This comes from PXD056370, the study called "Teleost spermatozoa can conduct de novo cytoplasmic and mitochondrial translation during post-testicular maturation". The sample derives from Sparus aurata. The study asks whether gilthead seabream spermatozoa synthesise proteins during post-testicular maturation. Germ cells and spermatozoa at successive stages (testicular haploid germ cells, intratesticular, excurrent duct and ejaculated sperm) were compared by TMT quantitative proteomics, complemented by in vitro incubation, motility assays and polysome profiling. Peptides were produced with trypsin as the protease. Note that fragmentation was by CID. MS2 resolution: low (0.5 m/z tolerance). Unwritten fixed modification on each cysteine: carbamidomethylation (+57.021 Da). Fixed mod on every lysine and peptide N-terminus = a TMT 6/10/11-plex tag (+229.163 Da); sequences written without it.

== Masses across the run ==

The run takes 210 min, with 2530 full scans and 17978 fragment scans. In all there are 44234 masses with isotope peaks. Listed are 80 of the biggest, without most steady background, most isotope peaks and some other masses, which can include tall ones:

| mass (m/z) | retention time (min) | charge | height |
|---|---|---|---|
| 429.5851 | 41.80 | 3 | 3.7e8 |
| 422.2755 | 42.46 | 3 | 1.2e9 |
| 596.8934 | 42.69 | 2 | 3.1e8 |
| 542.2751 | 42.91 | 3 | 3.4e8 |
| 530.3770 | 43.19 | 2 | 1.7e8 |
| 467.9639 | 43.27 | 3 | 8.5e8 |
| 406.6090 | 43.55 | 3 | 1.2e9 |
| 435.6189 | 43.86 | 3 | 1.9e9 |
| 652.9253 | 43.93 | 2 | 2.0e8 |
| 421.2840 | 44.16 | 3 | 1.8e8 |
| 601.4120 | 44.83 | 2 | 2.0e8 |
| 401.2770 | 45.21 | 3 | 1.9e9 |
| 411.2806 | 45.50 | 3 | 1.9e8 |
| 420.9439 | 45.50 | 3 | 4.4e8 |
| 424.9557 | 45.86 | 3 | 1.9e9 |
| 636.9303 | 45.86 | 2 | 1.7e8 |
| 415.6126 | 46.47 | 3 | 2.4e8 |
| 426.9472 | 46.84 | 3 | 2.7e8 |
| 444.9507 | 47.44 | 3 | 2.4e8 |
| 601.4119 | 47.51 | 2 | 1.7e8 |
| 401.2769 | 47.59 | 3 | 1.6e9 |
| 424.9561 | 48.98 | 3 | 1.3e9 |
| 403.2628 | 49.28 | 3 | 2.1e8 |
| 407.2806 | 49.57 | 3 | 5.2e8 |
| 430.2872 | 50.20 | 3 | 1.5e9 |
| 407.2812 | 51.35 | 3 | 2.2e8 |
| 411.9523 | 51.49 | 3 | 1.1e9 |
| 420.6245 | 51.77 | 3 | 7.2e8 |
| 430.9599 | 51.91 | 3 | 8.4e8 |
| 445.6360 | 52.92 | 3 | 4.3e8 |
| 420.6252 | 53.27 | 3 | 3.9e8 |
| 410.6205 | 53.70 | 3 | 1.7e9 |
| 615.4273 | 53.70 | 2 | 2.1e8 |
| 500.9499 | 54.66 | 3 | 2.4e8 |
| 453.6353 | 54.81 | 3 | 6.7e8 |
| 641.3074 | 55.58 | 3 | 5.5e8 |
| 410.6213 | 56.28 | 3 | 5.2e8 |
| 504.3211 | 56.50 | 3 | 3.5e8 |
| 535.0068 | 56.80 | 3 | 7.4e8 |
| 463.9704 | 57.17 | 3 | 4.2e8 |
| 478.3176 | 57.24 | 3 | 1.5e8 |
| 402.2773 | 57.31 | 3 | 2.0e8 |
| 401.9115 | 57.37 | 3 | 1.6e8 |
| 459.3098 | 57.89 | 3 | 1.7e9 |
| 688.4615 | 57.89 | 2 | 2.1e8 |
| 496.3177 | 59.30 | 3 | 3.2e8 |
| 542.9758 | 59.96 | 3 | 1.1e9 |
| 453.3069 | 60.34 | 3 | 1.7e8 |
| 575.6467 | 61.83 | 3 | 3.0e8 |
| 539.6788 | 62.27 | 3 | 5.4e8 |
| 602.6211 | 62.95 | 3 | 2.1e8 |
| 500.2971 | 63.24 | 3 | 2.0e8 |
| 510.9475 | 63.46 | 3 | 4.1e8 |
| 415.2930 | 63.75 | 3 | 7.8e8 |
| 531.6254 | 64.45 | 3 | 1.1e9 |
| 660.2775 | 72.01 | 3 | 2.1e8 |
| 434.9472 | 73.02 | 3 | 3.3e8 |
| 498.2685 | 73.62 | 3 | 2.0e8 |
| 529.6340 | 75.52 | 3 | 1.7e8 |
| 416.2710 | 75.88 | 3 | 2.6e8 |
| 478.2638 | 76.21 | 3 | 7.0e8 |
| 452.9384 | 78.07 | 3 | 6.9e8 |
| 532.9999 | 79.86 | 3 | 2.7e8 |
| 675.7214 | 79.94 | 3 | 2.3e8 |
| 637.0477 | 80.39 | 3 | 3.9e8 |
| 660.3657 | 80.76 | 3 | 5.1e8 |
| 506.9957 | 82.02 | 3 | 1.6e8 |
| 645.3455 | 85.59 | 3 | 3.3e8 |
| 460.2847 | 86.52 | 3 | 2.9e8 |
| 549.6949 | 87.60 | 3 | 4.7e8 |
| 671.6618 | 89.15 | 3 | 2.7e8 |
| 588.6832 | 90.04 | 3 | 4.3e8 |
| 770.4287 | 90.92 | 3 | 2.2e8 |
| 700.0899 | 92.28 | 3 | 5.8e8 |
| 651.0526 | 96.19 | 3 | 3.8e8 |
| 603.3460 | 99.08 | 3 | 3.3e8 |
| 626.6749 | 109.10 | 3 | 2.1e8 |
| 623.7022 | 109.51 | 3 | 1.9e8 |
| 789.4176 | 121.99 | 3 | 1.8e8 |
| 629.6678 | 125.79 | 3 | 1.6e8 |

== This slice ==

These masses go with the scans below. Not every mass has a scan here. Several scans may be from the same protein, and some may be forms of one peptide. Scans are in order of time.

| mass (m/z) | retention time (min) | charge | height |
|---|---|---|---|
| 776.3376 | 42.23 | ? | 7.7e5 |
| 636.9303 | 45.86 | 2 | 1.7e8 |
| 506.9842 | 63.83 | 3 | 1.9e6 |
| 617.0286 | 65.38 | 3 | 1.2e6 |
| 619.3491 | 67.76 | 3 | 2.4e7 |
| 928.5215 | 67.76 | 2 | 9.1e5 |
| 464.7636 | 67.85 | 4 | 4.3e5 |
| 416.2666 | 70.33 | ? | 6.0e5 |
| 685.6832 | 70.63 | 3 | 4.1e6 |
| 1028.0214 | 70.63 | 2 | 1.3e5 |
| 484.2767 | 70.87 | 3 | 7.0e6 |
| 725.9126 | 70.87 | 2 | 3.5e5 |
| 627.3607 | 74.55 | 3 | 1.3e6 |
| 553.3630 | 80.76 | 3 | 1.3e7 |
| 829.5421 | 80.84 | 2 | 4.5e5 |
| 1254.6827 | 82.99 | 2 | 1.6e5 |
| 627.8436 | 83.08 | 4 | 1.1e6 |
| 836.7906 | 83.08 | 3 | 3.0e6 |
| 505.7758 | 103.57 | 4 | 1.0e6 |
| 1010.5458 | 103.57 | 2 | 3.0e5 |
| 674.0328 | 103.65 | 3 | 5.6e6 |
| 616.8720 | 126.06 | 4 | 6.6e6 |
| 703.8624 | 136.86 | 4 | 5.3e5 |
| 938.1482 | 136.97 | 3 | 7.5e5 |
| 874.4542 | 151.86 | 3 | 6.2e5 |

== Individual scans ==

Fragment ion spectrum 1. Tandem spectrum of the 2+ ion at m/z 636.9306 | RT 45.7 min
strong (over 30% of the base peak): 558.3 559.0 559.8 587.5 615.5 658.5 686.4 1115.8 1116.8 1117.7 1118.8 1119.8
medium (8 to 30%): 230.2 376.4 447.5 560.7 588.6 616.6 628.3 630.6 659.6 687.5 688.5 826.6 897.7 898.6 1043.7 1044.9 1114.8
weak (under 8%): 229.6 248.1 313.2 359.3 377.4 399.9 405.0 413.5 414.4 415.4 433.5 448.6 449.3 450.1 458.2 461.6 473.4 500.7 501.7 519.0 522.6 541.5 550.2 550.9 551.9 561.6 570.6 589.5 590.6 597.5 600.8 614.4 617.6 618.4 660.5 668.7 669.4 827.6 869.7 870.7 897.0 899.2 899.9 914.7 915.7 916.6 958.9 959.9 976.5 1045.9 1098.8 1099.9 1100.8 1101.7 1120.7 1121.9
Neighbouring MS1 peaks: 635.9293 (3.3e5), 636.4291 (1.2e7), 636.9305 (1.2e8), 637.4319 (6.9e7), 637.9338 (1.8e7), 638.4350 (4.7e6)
Matched peaks: no assignments
Match: none found

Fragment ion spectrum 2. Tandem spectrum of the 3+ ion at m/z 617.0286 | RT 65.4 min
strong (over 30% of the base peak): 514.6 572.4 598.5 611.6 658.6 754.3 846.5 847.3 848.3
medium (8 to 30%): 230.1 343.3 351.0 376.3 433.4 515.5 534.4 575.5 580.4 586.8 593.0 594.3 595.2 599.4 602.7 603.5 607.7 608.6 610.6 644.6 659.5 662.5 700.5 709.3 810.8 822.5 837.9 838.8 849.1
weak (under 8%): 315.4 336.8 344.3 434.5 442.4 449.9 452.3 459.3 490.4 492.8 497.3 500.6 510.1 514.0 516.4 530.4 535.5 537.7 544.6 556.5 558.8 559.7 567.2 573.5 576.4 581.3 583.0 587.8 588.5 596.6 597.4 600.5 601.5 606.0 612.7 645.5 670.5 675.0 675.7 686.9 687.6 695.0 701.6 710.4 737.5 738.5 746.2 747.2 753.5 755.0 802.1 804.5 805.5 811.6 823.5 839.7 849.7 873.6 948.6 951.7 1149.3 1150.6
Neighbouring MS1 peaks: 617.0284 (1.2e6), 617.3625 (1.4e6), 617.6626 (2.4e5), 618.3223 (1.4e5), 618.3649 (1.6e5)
Matched peaks: {"376.3": "y1+", "433.4": "y2+", "534.4": "y3+", "662.5": "y4+", "822.5": "y5+", "951.7": "y6+", "575.5": "y8++", "754.3": "y9++", "343.3": "b1+", "700.5": "b2+", "351.0": "b2++", "514.6": "b5++", "594.3": "b6++", "658.6": "b7++", "709.3": "b8++", "315.4": "a1+", "434.5": "y2+ isotope", "535.5": "y3+ isotope", "701.6": "b2+ isotope", "823.5": "y5+ isotope"}
Match: IKPTECQTGK
Confidence in the match: 0.99

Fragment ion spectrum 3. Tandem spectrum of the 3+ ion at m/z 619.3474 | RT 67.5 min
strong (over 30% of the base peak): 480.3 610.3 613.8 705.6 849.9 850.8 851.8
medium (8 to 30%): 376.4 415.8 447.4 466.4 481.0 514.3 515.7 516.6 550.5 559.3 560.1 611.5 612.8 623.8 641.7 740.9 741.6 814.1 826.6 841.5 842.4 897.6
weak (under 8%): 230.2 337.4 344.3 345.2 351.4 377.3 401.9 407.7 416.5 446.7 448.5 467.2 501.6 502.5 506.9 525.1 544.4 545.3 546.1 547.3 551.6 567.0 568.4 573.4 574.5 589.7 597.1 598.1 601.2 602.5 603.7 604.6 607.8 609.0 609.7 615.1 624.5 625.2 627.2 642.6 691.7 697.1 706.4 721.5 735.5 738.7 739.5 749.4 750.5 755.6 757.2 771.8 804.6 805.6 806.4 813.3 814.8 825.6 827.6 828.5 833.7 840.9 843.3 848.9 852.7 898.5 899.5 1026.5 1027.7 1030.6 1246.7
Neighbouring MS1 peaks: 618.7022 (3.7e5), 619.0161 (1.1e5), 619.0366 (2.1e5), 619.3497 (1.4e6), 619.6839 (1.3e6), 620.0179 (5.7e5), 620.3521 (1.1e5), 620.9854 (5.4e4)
Matched peaks: {"376.4": "y1+", "447.4": "y2+", "610.3": "y3+", "739.5": "y4+", "826.6": "y5+", "897.6": "y6+", "415.8": "b3++", "480.3": "b4++", "1030.6": "b5+", "515.7": "b5++", "559.3": "b6++", "623.8": "b7++", "705.6": "b8++", "740.9": "b9++", "550.5": "b6-H2O++", "377.3": "y1+ isotope", "448.5": "y2+ isotope", "611.5": "y3+ isotope", "827.6": "y5+ isotope", "898.5": "y6+ isotope"}
Match: NKEEASEYAK
Confidence in the match: 0.99

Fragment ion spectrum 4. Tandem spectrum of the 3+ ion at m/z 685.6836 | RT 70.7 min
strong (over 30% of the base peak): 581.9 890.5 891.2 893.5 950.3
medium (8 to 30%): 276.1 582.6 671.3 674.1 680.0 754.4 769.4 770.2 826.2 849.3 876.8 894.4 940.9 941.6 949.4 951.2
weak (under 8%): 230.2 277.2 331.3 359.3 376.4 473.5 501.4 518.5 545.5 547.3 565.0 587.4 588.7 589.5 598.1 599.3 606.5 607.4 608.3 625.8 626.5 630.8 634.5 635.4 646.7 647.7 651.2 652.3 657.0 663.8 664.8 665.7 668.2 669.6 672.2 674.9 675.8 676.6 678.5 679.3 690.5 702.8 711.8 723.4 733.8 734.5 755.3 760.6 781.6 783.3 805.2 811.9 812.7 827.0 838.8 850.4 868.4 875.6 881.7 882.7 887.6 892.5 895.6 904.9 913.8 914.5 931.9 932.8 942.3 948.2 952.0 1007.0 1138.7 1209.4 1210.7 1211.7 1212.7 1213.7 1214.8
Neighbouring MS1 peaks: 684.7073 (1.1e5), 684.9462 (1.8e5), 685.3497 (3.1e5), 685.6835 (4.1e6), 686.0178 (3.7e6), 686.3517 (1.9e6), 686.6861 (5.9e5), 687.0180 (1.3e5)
Matched peaks: {"276.1": "y2+", "690.5": "y6+", "581.9": "y8++", "849.3": "y14++", "359.3": "b1+", "547.3": "b3+", "634.5": "b4+", "893.5": "b7+", "625.8": "b8++", "733.8": "b10++", "769.4": "b11++", "826.2": "b12++", "890.5": "b13++", "940.9": "b14++", "680.0": "precursor-H2O+++", "635.4": "b4+ isotope", "894.4": "b7+ isotope"}
Match: EMGSSGDKDTALETR
Confidence in the match: 0.99

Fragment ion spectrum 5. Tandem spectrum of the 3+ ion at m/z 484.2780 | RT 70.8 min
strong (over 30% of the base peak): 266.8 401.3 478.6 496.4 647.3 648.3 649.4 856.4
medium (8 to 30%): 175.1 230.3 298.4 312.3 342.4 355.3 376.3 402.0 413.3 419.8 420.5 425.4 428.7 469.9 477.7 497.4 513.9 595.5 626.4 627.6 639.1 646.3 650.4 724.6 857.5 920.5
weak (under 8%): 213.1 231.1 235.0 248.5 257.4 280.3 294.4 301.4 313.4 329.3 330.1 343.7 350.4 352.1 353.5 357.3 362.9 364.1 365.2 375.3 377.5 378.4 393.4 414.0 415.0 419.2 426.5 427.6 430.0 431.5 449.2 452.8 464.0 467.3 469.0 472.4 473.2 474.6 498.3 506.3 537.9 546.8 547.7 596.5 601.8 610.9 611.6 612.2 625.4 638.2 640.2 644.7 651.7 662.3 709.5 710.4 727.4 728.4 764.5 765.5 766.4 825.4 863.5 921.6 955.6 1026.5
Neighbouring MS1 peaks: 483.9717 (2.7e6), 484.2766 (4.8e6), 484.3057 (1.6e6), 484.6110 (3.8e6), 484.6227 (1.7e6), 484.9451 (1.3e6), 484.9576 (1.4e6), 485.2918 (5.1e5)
Matched peaks: {"175.1": "y1+", "312.3": "y2+", "425.4": "y3+", "496.4": "y4+", "595.5": "y5+", "298.4": "y5++", "724.6": "y6+", "362.9": "y6++", "413.3": "y7++", "626.4": "b4+", "856.4": "b6+", "428.7": "b6++", "955.6": "b7+", "513.9": "b8++", "639.1": "b10++", "355.3": "b5-H2O++", "419.8": "b6-H2O++", "426.5": "y3+ isotope", "596.5": "y5+ isotope", "627.6": "b4+ isotope", "857.5": "b6+ isotope"}
Match: APVETEVAIHR
Confidence in the match: 0.99

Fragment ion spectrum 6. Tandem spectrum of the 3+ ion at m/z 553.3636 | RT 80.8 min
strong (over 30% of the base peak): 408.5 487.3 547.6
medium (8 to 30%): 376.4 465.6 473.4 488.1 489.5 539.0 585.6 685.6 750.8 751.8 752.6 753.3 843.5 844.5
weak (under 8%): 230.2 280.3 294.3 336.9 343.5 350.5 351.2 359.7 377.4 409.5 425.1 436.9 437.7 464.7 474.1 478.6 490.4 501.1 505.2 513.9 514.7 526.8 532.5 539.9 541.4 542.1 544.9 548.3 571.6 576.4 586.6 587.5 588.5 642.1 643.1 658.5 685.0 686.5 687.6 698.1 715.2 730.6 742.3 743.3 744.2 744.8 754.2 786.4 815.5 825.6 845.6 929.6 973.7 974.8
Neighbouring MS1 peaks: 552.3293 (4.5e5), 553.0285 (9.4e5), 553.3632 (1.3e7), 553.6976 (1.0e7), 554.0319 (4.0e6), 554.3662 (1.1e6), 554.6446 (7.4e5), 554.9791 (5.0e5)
Matched peaks: {"376.4": "y1+", "489.5": "y2+", "588.5": "y3+", "685.6": "y4+", "343.5": "y4++", "843.5": "y6+", "294.3": "b1++", "815.5": "b3+", "408.5": "b3++", "436.9": "b4++", "973.7": "b5+", "487.3": "b5++", "585.6": "b7++", "642.1": "b8++", "576.4": "b7-H2O++", "547.6": "precursor-H2O+++", "377.4": "y1+ isotope", "490.4": "y2+ isotope", "686.5": "y4+ isotope", "844.5": "y6+ isotope", "974.8": "b5+ isotope"}
Match: KLDGTPVIK
Confidence in the match: 0.99

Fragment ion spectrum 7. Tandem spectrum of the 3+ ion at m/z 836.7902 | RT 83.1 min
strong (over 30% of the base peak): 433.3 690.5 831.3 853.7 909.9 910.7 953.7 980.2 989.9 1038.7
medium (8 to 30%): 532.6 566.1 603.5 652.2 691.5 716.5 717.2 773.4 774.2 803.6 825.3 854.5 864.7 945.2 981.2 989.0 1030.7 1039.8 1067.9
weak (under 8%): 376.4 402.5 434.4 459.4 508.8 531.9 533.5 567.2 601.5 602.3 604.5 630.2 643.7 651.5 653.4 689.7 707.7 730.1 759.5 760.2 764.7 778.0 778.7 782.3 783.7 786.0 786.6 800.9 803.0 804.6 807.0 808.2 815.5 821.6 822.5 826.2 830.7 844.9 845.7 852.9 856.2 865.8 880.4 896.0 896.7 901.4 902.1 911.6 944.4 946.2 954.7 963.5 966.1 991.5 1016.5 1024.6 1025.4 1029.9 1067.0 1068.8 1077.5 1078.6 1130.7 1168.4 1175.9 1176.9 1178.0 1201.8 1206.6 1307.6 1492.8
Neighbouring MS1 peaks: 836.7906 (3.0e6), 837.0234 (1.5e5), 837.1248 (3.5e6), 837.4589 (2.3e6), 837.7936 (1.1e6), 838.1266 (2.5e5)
Matched peaks: {"376.4": "y1+", "433.3": "y2+", "532.6": "y3+", "603.5": "y4+", "690.5": "y5+", "963.5": "y7+", "1492.8": "y12+", "1130.7": "b6+", "566.1": "b6++", "1201.8": "b7+", "652.2": "b8++", "716.5": "b9++", "773.4": "b10++", "909.9": "b12++", "953.7": "b13++", "989.0": "b14++", "1038.7": "b15++", "980.2": "b14-H2O++", "803.6": "y6+ or b3+", "853.7": "y14++ or b11++", "434.4": "y2+ isotope", "533.5": "y3+ isotope", "604.5": "y4+ isotope", "691.5": "y5+ isotope"}
Match: SKENVNATENCISAVGK
Confidence in the match: 0.99

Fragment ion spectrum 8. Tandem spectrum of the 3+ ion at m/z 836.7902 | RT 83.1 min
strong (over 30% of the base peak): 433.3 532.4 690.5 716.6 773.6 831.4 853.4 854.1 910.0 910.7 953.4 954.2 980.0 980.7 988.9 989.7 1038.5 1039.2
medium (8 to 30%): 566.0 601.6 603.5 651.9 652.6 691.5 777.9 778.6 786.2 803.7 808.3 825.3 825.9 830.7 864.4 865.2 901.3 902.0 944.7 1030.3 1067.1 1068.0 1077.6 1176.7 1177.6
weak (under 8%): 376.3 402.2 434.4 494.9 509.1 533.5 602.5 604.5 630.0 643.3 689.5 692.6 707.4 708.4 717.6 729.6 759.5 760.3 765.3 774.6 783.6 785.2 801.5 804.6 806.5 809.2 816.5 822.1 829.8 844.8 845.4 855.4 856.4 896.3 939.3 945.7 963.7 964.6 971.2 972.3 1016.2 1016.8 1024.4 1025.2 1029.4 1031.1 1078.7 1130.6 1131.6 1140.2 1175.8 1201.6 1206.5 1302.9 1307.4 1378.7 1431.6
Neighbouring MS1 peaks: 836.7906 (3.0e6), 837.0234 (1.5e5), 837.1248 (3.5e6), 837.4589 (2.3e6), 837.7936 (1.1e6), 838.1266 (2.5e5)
The same precursor as scan 7 and at about the same time. Recurring here: that scan's b14++, b15++, y1+, y2+, y3+, y4+, y5+ and y7+.
Matched peaks: {"376.3": "y1+", "433.3": "y2+", "532.4": "y3+", "603.5": "y4+", "690.5": "y5+", "963.7": "y7+", "1077.6": "y8+", "1378.7": "y11+", "1016.8": "b5+", "1130.6": "b6+", "566.0": "b6++", "601.6": "b7++", "1302.9": "b8+", "651.9": "b8++", "716.6": "b9++", "773.6": "b10++", "910.0": "b12++", "953.4": "b13++", "988.9": "b14++", "1038.5": "b15++", "1067.1": "b16++", "901.3": "b12-H2O++", "944.7": "b13-H2O++", "803.7": "y6+ or b3+", "853.4": "y14++ or b11++", "434.4": "y2+ isotope", "533.5": "y3+ isotope", "604.5": "y4+ isotope", "691.5": "y5+ isotope", "964.6": "y7+ isotope", "1078.7": "y8+ isotope", "1131.6": "b6+ isotope"}
Match: SKENVNATENCISAVGK
Confidence in the match: 0.99

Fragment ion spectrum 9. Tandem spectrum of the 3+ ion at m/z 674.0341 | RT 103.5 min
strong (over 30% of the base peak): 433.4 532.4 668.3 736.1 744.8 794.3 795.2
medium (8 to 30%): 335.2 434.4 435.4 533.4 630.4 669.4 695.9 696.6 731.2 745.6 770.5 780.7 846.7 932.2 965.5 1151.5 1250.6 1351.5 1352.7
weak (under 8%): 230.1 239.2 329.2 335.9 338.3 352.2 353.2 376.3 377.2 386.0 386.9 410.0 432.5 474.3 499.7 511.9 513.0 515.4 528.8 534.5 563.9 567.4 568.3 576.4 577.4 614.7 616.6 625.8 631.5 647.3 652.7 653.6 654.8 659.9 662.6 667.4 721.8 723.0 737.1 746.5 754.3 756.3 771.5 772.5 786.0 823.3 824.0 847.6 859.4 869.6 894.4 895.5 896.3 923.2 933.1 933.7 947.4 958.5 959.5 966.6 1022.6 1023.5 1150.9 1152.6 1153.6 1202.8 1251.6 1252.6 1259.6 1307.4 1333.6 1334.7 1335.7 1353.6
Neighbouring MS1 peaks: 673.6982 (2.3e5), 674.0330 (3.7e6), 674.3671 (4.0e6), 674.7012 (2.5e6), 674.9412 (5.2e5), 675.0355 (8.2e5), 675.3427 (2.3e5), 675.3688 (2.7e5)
Matched peaks: {"376.3": "y1+", "433.4": "y2+", "532.4": "y3+", "669.4": "y4+", "335.2": "y4++", "770.5": "y5+", "695.9": "y11++", "846.7": "y13++", "329.2": "b1+", "630.4": "b3+", "894.4": "b5+", "965.5": "b6+", "1022.6": "b7+", "511.9": "b7++", "1151.5": "b8+", "576.4": "b8++", "1250.6": "b9+", "625.8": "b9++", "1351.5": "b10+", "744.8": "b11++", "794.3": "b12++", "736.1": "b11-H2O++", "668.3": "precursor-H2O+++", "377.2": "y1+ isotope", "434.4": "y2+ isotope", "533.4": "y3+ isotope", "631.5": "b3+ isotope", "771.5": "y5+ isotope", "895.5": "b5+ isotope", "966.6": "b6+ isotope", "1023.5": "b7+ isotope", "1152.6": "b8+ isotope", "1251.6": "b9+ isotope", "1352.7": "b10+ isotope"}
Match: VWDYTAGEVTHVGK
Confidence in the match: 0.99

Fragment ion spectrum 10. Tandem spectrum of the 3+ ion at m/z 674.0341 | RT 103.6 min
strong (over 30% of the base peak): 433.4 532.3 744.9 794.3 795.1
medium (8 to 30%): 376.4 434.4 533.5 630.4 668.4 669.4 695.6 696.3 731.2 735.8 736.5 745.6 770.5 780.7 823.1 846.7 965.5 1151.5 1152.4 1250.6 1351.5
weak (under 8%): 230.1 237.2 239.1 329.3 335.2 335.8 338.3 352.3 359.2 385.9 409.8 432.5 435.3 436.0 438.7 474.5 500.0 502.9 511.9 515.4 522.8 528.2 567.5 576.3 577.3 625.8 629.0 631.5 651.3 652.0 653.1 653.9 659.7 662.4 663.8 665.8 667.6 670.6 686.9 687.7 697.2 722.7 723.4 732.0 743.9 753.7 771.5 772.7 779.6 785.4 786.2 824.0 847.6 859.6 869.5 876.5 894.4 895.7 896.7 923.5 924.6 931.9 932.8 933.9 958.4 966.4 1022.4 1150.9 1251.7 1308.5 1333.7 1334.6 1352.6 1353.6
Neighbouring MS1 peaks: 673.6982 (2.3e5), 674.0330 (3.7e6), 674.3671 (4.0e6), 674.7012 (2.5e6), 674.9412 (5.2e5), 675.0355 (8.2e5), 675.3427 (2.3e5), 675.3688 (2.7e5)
Same precursor as scan 9 and at about the same time. Shared peaks include that scan's b11++, b12++, y2+, y3+, y4+, y5+, y11++ and y13++.
Matched peaks: {"433.4": "y2+", "532.3": "y3+", "669.4": "y4+", "770.5": "y5+", "385.9": "y5++", "869.5": "y6+", "696.3": "y11++", "846.7": "y13++", "329.3": "b1+", "630.4": "b3+", "894.4": "b5+", "965.5": "b6+", "511.9": "b7++", "1151.5": "b8+", "576.3": "b8++", "1250.6": "b9+", "625.8": "b9++", "744.9": "b11++", "794.3": "b12++", "823.1": "b13++", "1333.7": "b10-H2O+", "735.8": "b11-H2O++", "785.4": "b12-H2O++", "376.4": "y1+ or y9+++", "668.4": "precursor-H2O+++", "434.4": "y2+ isotope", "533.5": "y3+ isotope", "631.5": "b3+ isotope", "670.6": "y4+ isotope", "771.5": "y5+ isotope", "966.4": "b6+ isotope", "1152.4": "b8+ isotope", "1251.7": "b9+ isotope", "1334.6": "b10-H2O+ isotope"}
Match: VWDYTAGEVTHVGK
Confidence in the match: 0.99

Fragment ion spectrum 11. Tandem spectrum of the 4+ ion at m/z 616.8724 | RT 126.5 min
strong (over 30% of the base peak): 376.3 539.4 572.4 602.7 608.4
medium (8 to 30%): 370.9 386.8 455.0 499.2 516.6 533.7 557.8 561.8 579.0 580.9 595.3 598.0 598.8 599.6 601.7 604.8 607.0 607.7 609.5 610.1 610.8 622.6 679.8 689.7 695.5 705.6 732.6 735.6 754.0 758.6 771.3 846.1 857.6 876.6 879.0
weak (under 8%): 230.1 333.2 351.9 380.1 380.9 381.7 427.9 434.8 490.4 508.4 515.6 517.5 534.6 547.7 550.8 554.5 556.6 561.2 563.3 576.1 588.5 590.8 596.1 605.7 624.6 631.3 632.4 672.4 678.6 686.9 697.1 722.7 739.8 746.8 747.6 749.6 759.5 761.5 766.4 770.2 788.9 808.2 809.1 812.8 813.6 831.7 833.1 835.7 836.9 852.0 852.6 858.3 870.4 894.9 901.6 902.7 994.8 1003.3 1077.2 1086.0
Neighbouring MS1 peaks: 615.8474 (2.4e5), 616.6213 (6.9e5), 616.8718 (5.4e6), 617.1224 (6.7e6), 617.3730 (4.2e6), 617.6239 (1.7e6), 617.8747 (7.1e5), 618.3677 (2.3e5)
Matched peaks: no assignments
Match: unassigned

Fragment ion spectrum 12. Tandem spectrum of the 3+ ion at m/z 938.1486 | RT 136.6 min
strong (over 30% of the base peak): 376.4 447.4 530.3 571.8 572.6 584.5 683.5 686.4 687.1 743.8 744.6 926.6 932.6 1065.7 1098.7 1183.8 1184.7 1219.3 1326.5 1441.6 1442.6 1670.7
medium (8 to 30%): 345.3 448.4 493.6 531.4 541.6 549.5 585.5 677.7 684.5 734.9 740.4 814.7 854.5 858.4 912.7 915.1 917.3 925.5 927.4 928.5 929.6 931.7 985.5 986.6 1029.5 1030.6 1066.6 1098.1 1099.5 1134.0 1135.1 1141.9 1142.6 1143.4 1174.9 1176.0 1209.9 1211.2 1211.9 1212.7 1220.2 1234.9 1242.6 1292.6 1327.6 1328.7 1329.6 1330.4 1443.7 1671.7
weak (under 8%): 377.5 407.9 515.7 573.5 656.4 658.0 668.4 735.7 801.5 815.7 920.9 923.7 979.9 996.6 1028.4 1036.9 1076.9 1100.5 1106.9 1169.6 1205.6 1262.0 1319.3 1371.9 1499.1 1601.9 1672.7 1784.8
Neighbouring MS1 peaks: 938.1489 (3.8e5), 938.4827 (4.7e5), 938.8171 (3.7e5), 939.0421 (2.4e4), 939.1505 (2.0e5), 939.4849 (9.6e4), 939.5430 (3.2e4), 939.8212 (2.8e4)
Matched peaks: {"376.4": "y1+", "447.4": "y2+", "584.5": "y3+", "683.5": "y4+", "814.7": "y5+", "407.9": "y5++", "928.5": "y6+", "1029.5": "y7+", "571.8": "y8++", "658.0": "y10++", "1371.9": "y11+", "686.4": "y11++", "743.8": "y12++", "1601.9": "y13+", "801.5": "y13++", "1234.9": "y21++", "345.3": "b1+", "530.3": "b3+", "740.4": "b5+", "854.5": "b6+", "985.5": "b7+", "1098.7": "b8+", "1670.7": "b14+", "1065.7": "b18++", "1183.8": "b20++", "1219.3": "b21++", "734.9": "y12-H2O++", "377.5": "y1+ isotope", "448.4": "y2+ isotope", "531.4": "b3+ isotope", "585.5": "y3+ isotope", "684.5": "y4+ isotope", "815.7": "y5+ isotope", "929.6": "y6+ isotope", "986.6": "b7+ isotope", "1030.6": "y7+ isotope", "1099.5": "b8+ isotope", "1671.7": "b14+ isotope"}
Match: DGQPLNMILDDGGDLTNMVHAK
Confidence in the match: 0.99

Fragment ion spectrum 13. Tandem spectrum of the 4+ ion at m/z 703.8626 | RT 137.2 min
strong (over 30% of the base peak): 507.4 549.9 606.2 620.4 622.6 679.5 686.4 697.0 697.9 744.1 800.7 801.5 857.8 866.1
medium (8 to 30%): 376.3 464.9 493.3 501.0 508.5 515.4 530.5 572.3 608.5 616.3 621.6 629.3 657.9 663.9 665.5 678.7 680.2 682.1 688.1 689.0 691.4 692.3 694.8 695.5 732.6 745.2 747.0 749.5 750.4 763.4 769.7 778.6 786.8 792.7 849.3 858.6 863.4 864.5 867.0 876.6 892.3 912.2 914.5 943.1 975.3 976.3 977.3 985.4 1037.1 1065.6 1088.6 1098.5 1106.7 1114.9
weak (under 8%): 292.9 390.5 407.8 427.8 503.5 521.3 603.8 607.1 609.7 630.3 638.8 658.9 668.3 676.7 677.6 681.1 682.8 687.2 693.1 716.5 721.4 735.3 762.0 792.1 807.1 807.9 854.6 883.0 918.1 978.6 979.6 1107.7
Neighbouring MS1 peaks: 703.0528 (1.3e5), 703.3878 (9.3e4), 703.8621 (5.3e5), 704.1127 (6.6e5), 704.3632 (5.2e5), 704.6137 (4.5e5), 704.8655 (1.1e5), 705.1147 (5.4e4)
The same neutral mass as scan 12, in a different charge state. Shared peaks include that scan's b6+, b7+, b8+, b18++, y1+, y5++, y11++ and y12++.
Matched peaks: {"376.3": "y1+", "292.9": "y3++", "407.8": "y5++", "464.9": "y6++", "686.4": "y11++", "744.1": "y12++", "857.8": "y14++", "914.5": "y15++", "1037.1": "y17++", "530.5": "b3+", "854.6": "b6+", "985.4": "b7+", "1098.5": "b8+", "721.4": "b11++", "778.6": "b13++", "943.1": "b16++", "1065.6": "b18++"}
Match: DGQPLNMILDDGGDLTNMVHAK
Confidence in the match: 0.99

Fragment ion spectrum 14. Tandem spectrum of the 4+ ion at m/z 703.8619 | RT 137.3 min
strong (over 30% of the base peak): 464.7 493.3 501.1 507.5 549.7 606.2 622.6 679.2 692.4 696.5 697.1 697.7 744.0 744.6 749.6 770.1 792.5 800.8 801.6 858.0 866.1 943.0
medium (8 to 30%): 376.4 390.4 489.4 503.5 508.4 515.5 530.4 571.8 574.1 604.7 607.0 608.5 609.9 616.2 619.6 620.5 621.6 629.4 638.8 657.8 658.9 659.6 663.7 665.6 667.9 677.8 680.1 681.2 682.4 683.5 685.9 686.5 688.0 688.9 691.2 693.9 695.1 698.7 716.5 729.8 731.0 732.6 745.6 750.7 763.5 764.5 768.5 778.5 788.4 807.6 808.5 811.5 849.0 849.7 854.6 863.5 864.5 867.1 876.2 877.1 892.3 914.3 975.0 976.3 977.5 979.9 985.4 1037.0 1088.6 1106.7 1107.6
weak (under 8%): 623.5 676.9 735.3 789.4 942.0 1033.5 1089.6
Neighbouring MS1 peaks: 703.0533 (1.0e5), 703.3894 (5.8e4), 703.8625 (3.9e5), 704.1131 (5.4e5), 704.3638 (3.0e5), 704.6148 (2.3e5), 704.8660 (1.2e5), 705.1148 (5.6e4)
The same precursor as scan 13 and at about the same time. Shared peaks include scan 13's b7+, b13++, b16++, y1+, y11++, y12++, y14++ and y17++.
Matched peaks: {"376.4": "y1+", "686.5": "y11++", "744.0": "y12++", "858.0": "y14++", "1037.0": "y17++", "530.4": "b3+", "854.6": "b6+", "985.4": "b7+", "778.5": "b13++", "943.0": "b16++"}
Match: DGQPLNMILDDGGDLTNMVHAK
Confidence in the match: 0.99

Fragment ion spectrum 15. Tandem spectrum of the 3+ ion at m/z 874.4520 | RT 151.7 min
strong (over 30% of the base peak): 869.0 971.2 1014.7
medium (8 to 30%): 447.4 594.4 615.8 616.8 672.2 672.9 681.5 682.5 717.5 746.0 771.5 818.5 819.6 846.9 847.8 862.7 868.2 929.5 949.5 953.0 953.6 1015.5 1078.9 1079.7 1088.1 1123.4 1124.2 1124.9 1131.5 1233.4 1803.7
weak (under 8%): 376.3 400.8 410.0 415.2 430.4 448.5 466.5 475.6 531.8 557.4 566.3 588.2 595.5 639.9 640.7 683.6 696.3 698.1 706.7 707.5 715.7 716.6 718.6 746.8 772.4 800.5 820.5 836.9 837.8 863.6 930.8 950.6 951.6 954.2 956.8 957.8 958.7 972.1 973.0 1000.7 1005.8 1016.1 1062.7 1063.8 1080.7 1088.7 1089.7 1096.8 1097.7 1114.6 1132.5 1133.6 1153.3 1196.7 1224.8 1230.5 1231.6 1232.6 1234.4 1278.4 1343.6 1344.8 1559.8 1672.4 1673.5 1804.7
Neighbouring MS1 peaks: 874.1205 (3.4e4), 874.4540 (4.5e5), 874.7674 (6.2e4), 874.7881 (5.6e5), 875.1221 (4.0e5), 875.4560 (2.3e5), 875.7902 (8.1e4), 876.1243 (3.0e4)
Matched peaks: {"376.3": "y1+", "447.4": "y2+", "594.4": "y3+", "681.5": "y4+", "818.5": "y5+", "949.5": "y6+", "1062.7": "y7+", "531.8": "y7++", "639.9": "y9++", "746.0": "y11++", "846.9": "y13++", "953.0": "y15++", "1153.3": "y19++", "717.5": "b5+", "929.5": "b7+", "1131.5": "b9+", "615.8": "b10++", "672.2": "b11++", "1559.8": "b13+", "971.2": "b16++", "1014.7": "b17++", "1123.4": "b19++", "800.5": "y5-H2O+", "771.5": "b13-H2O++", "448.5": "y2+ isotope", "595.5": "y3+ isotope", "682.5": "y4+ isotope", "718.6": "b5+ isotope", "819.6": "y5+ isotope", "950.6": "y6+ isotope", "1063.8": "y7+ isotope", "1132.5": "b9+ isotope"}
Match: SIGTEPDSDVLSEIMHSFAK
Confidence in the match: 0.99

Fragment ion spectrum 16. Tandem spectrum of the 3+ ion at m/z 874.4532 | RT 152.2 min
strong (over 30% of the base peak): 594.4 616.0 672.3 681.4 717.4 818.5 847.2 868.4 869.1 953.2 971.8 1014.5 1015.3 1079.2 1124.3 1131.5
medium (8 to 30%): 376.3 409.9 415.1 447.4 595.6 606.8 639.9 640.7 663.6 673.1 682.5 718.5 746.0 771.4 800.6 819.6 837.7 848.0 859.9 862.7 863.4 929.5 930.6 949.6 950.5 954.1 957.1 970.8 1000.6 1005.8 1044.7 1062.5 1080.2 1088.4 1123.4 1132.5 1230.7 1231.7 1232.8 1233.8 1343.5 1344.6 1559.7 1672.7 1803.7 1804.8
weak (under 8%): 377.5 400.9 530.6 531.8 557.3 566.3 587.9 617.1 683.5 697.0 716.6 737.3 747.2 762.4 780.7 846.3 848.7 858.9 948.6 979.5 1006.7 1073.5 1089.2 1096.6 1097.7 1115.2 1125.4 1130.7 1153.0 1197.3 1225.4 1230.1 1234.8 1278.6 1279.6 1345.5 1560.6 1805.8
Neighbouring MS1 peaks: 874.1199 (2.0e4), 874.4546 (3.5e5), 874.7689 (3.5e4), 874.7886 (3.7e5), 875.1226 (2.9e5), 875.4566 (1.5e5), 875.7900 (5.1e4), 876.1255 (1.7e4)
Same precursor as scan 15. Recurring here: that scan's y6+, y7+, y7++, y9++, y11++, y13++, y15++ and y19++.
Matched peaks: {"376.3": "y1+", "447.4": "y2+", "594.4": "y3+", "681.4": "y4+", "818.5": "y5+", "409.9": "y5++", "949.6": "y6+", "1062.5": "y7+", "531.8": "y7++", "1278.6": "y9+", "639.9": "y9++", "746.0": "y11++", "847.2": "y13++", "953.2": "y15++", "1096.6": "y18++", "1153.0": "y19++", "717.4": "b5+", "929.5": "b7+", "1131.5": "b9+", "1230.7": "b10+", "616.0": "b10++", "672.3": "b11++", "1559.7": "b13+", "1672.7": "b14+", "970.8": "b16++", "1014.5": "b17++", "1123.4": "b19++", "800.6": "y5-H2O+", "1044.7": "y7-H2O+", "606.8": "b10-H2O++", "771.4": "b13-H2O++", "1005.8": "b17-H2O++", "1079.2": "b18-H2O++", "868.4": "precursor-H2O+++", "377.5": "y1+ isotope", "682.5": "y4+ isotope", "718.5": "b5+ isotope", "819.6": "y5+ isotope", "930.6": "b7+ isotope", "950.5": "y6+ isotope", "1132.5": "b9+ isotope", "1231.7": "b10+ isotope", "1279.6": "y9+ isotope", "1560.6": "b13+ isotope"}
Match: SIGTEPDSDVLSEIMHSFAK
Confidence in the match: 0.99

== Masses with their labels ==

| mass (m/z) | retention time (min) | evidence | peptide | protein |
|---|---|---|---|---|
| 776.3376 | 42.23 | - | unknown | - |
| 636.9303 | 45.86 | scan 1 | unknown | - |
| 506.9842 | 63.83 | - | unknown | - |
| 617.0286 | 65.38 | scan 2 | IKPTECQTGK | CFAP52 |
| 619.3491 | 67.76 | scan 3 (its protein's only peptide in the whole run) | NKEEASEYAK | RPS6 (rests on one peptide) |
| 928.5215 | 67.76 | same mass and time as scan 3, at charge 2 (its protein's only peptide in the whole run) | NKEEASEYAK | RPS6 (rests on one peptide) |
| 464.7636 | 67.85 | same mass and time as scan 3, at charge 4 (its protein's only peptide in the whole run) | NKEEASEYAK | RPS6 (rests on one peptide) |
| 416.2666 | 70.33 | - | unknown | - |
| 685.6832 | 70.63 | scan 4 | EMGSSGDKDTALETR | ATIC |
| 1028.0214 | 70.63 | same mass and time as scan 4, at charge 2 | EMGSSGDKDTALETR | ATIC |
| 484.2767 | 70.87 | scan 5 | APVETEVAIHR | RPS20 |
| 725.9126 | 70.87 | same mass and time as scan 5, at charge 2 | APVETEVAIHR | RPS20 |
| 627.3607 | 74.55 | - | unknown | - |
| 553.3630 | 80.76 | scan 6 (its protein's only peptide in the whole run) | KLDGTPVIK | DNAL1 (rests on one peptide) |
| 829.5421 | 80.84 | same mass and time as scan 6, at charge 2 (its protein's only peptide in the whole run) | KLDGTPVIK | DNAL1 (rests on one peptide) |
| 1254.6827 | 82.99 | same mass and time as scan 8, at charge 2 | SKENVNATENCISAVGK | IPO5 |
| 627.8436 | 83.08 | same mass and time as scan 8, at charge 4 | SKENVNATENCISAVGK | IPO5 |
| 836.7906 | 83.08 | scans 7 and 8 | SKENVNATENCISAVGK | IPO5 |
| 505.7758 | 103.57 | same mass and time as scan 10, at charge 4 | VWDYTAGEVTHVGK | CFAP52 |
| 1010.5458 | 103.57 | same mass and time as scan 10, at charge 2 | VWDYTAGEVTHVGK | CFAP52 |
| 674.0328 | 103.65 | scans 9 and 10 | VWDYTAGEVTHVGK | CFAP52 |
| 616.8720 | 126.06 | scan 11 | unknown | - |
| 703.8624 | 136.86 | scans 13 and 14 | DGQPLNMILDDGGDLTNMVHAK | AHCY |
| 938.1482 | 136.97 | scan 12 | DGQPLNMILDDGGDLTNMVHAK | AHCY |
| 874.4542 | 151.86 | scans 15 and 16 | SIGTEPDSDVLSEIMHSFAK | IPO5 |

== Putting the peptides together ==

- Scans 2, 9 and 10: 2 peptides of Cilia- and flagella-associated protein 52 (CFAP52, A0A671VBU3). These scans cover residues 190-199 and 567-580 of its 618 residues.
- Scans 7, 8, 15 and 16: 2 peptides of Karyopherin (importin) beta 3 (IPO5, A0A671UIE3). These scans cover residues 758-777 and 964-980 of its 1099 residues.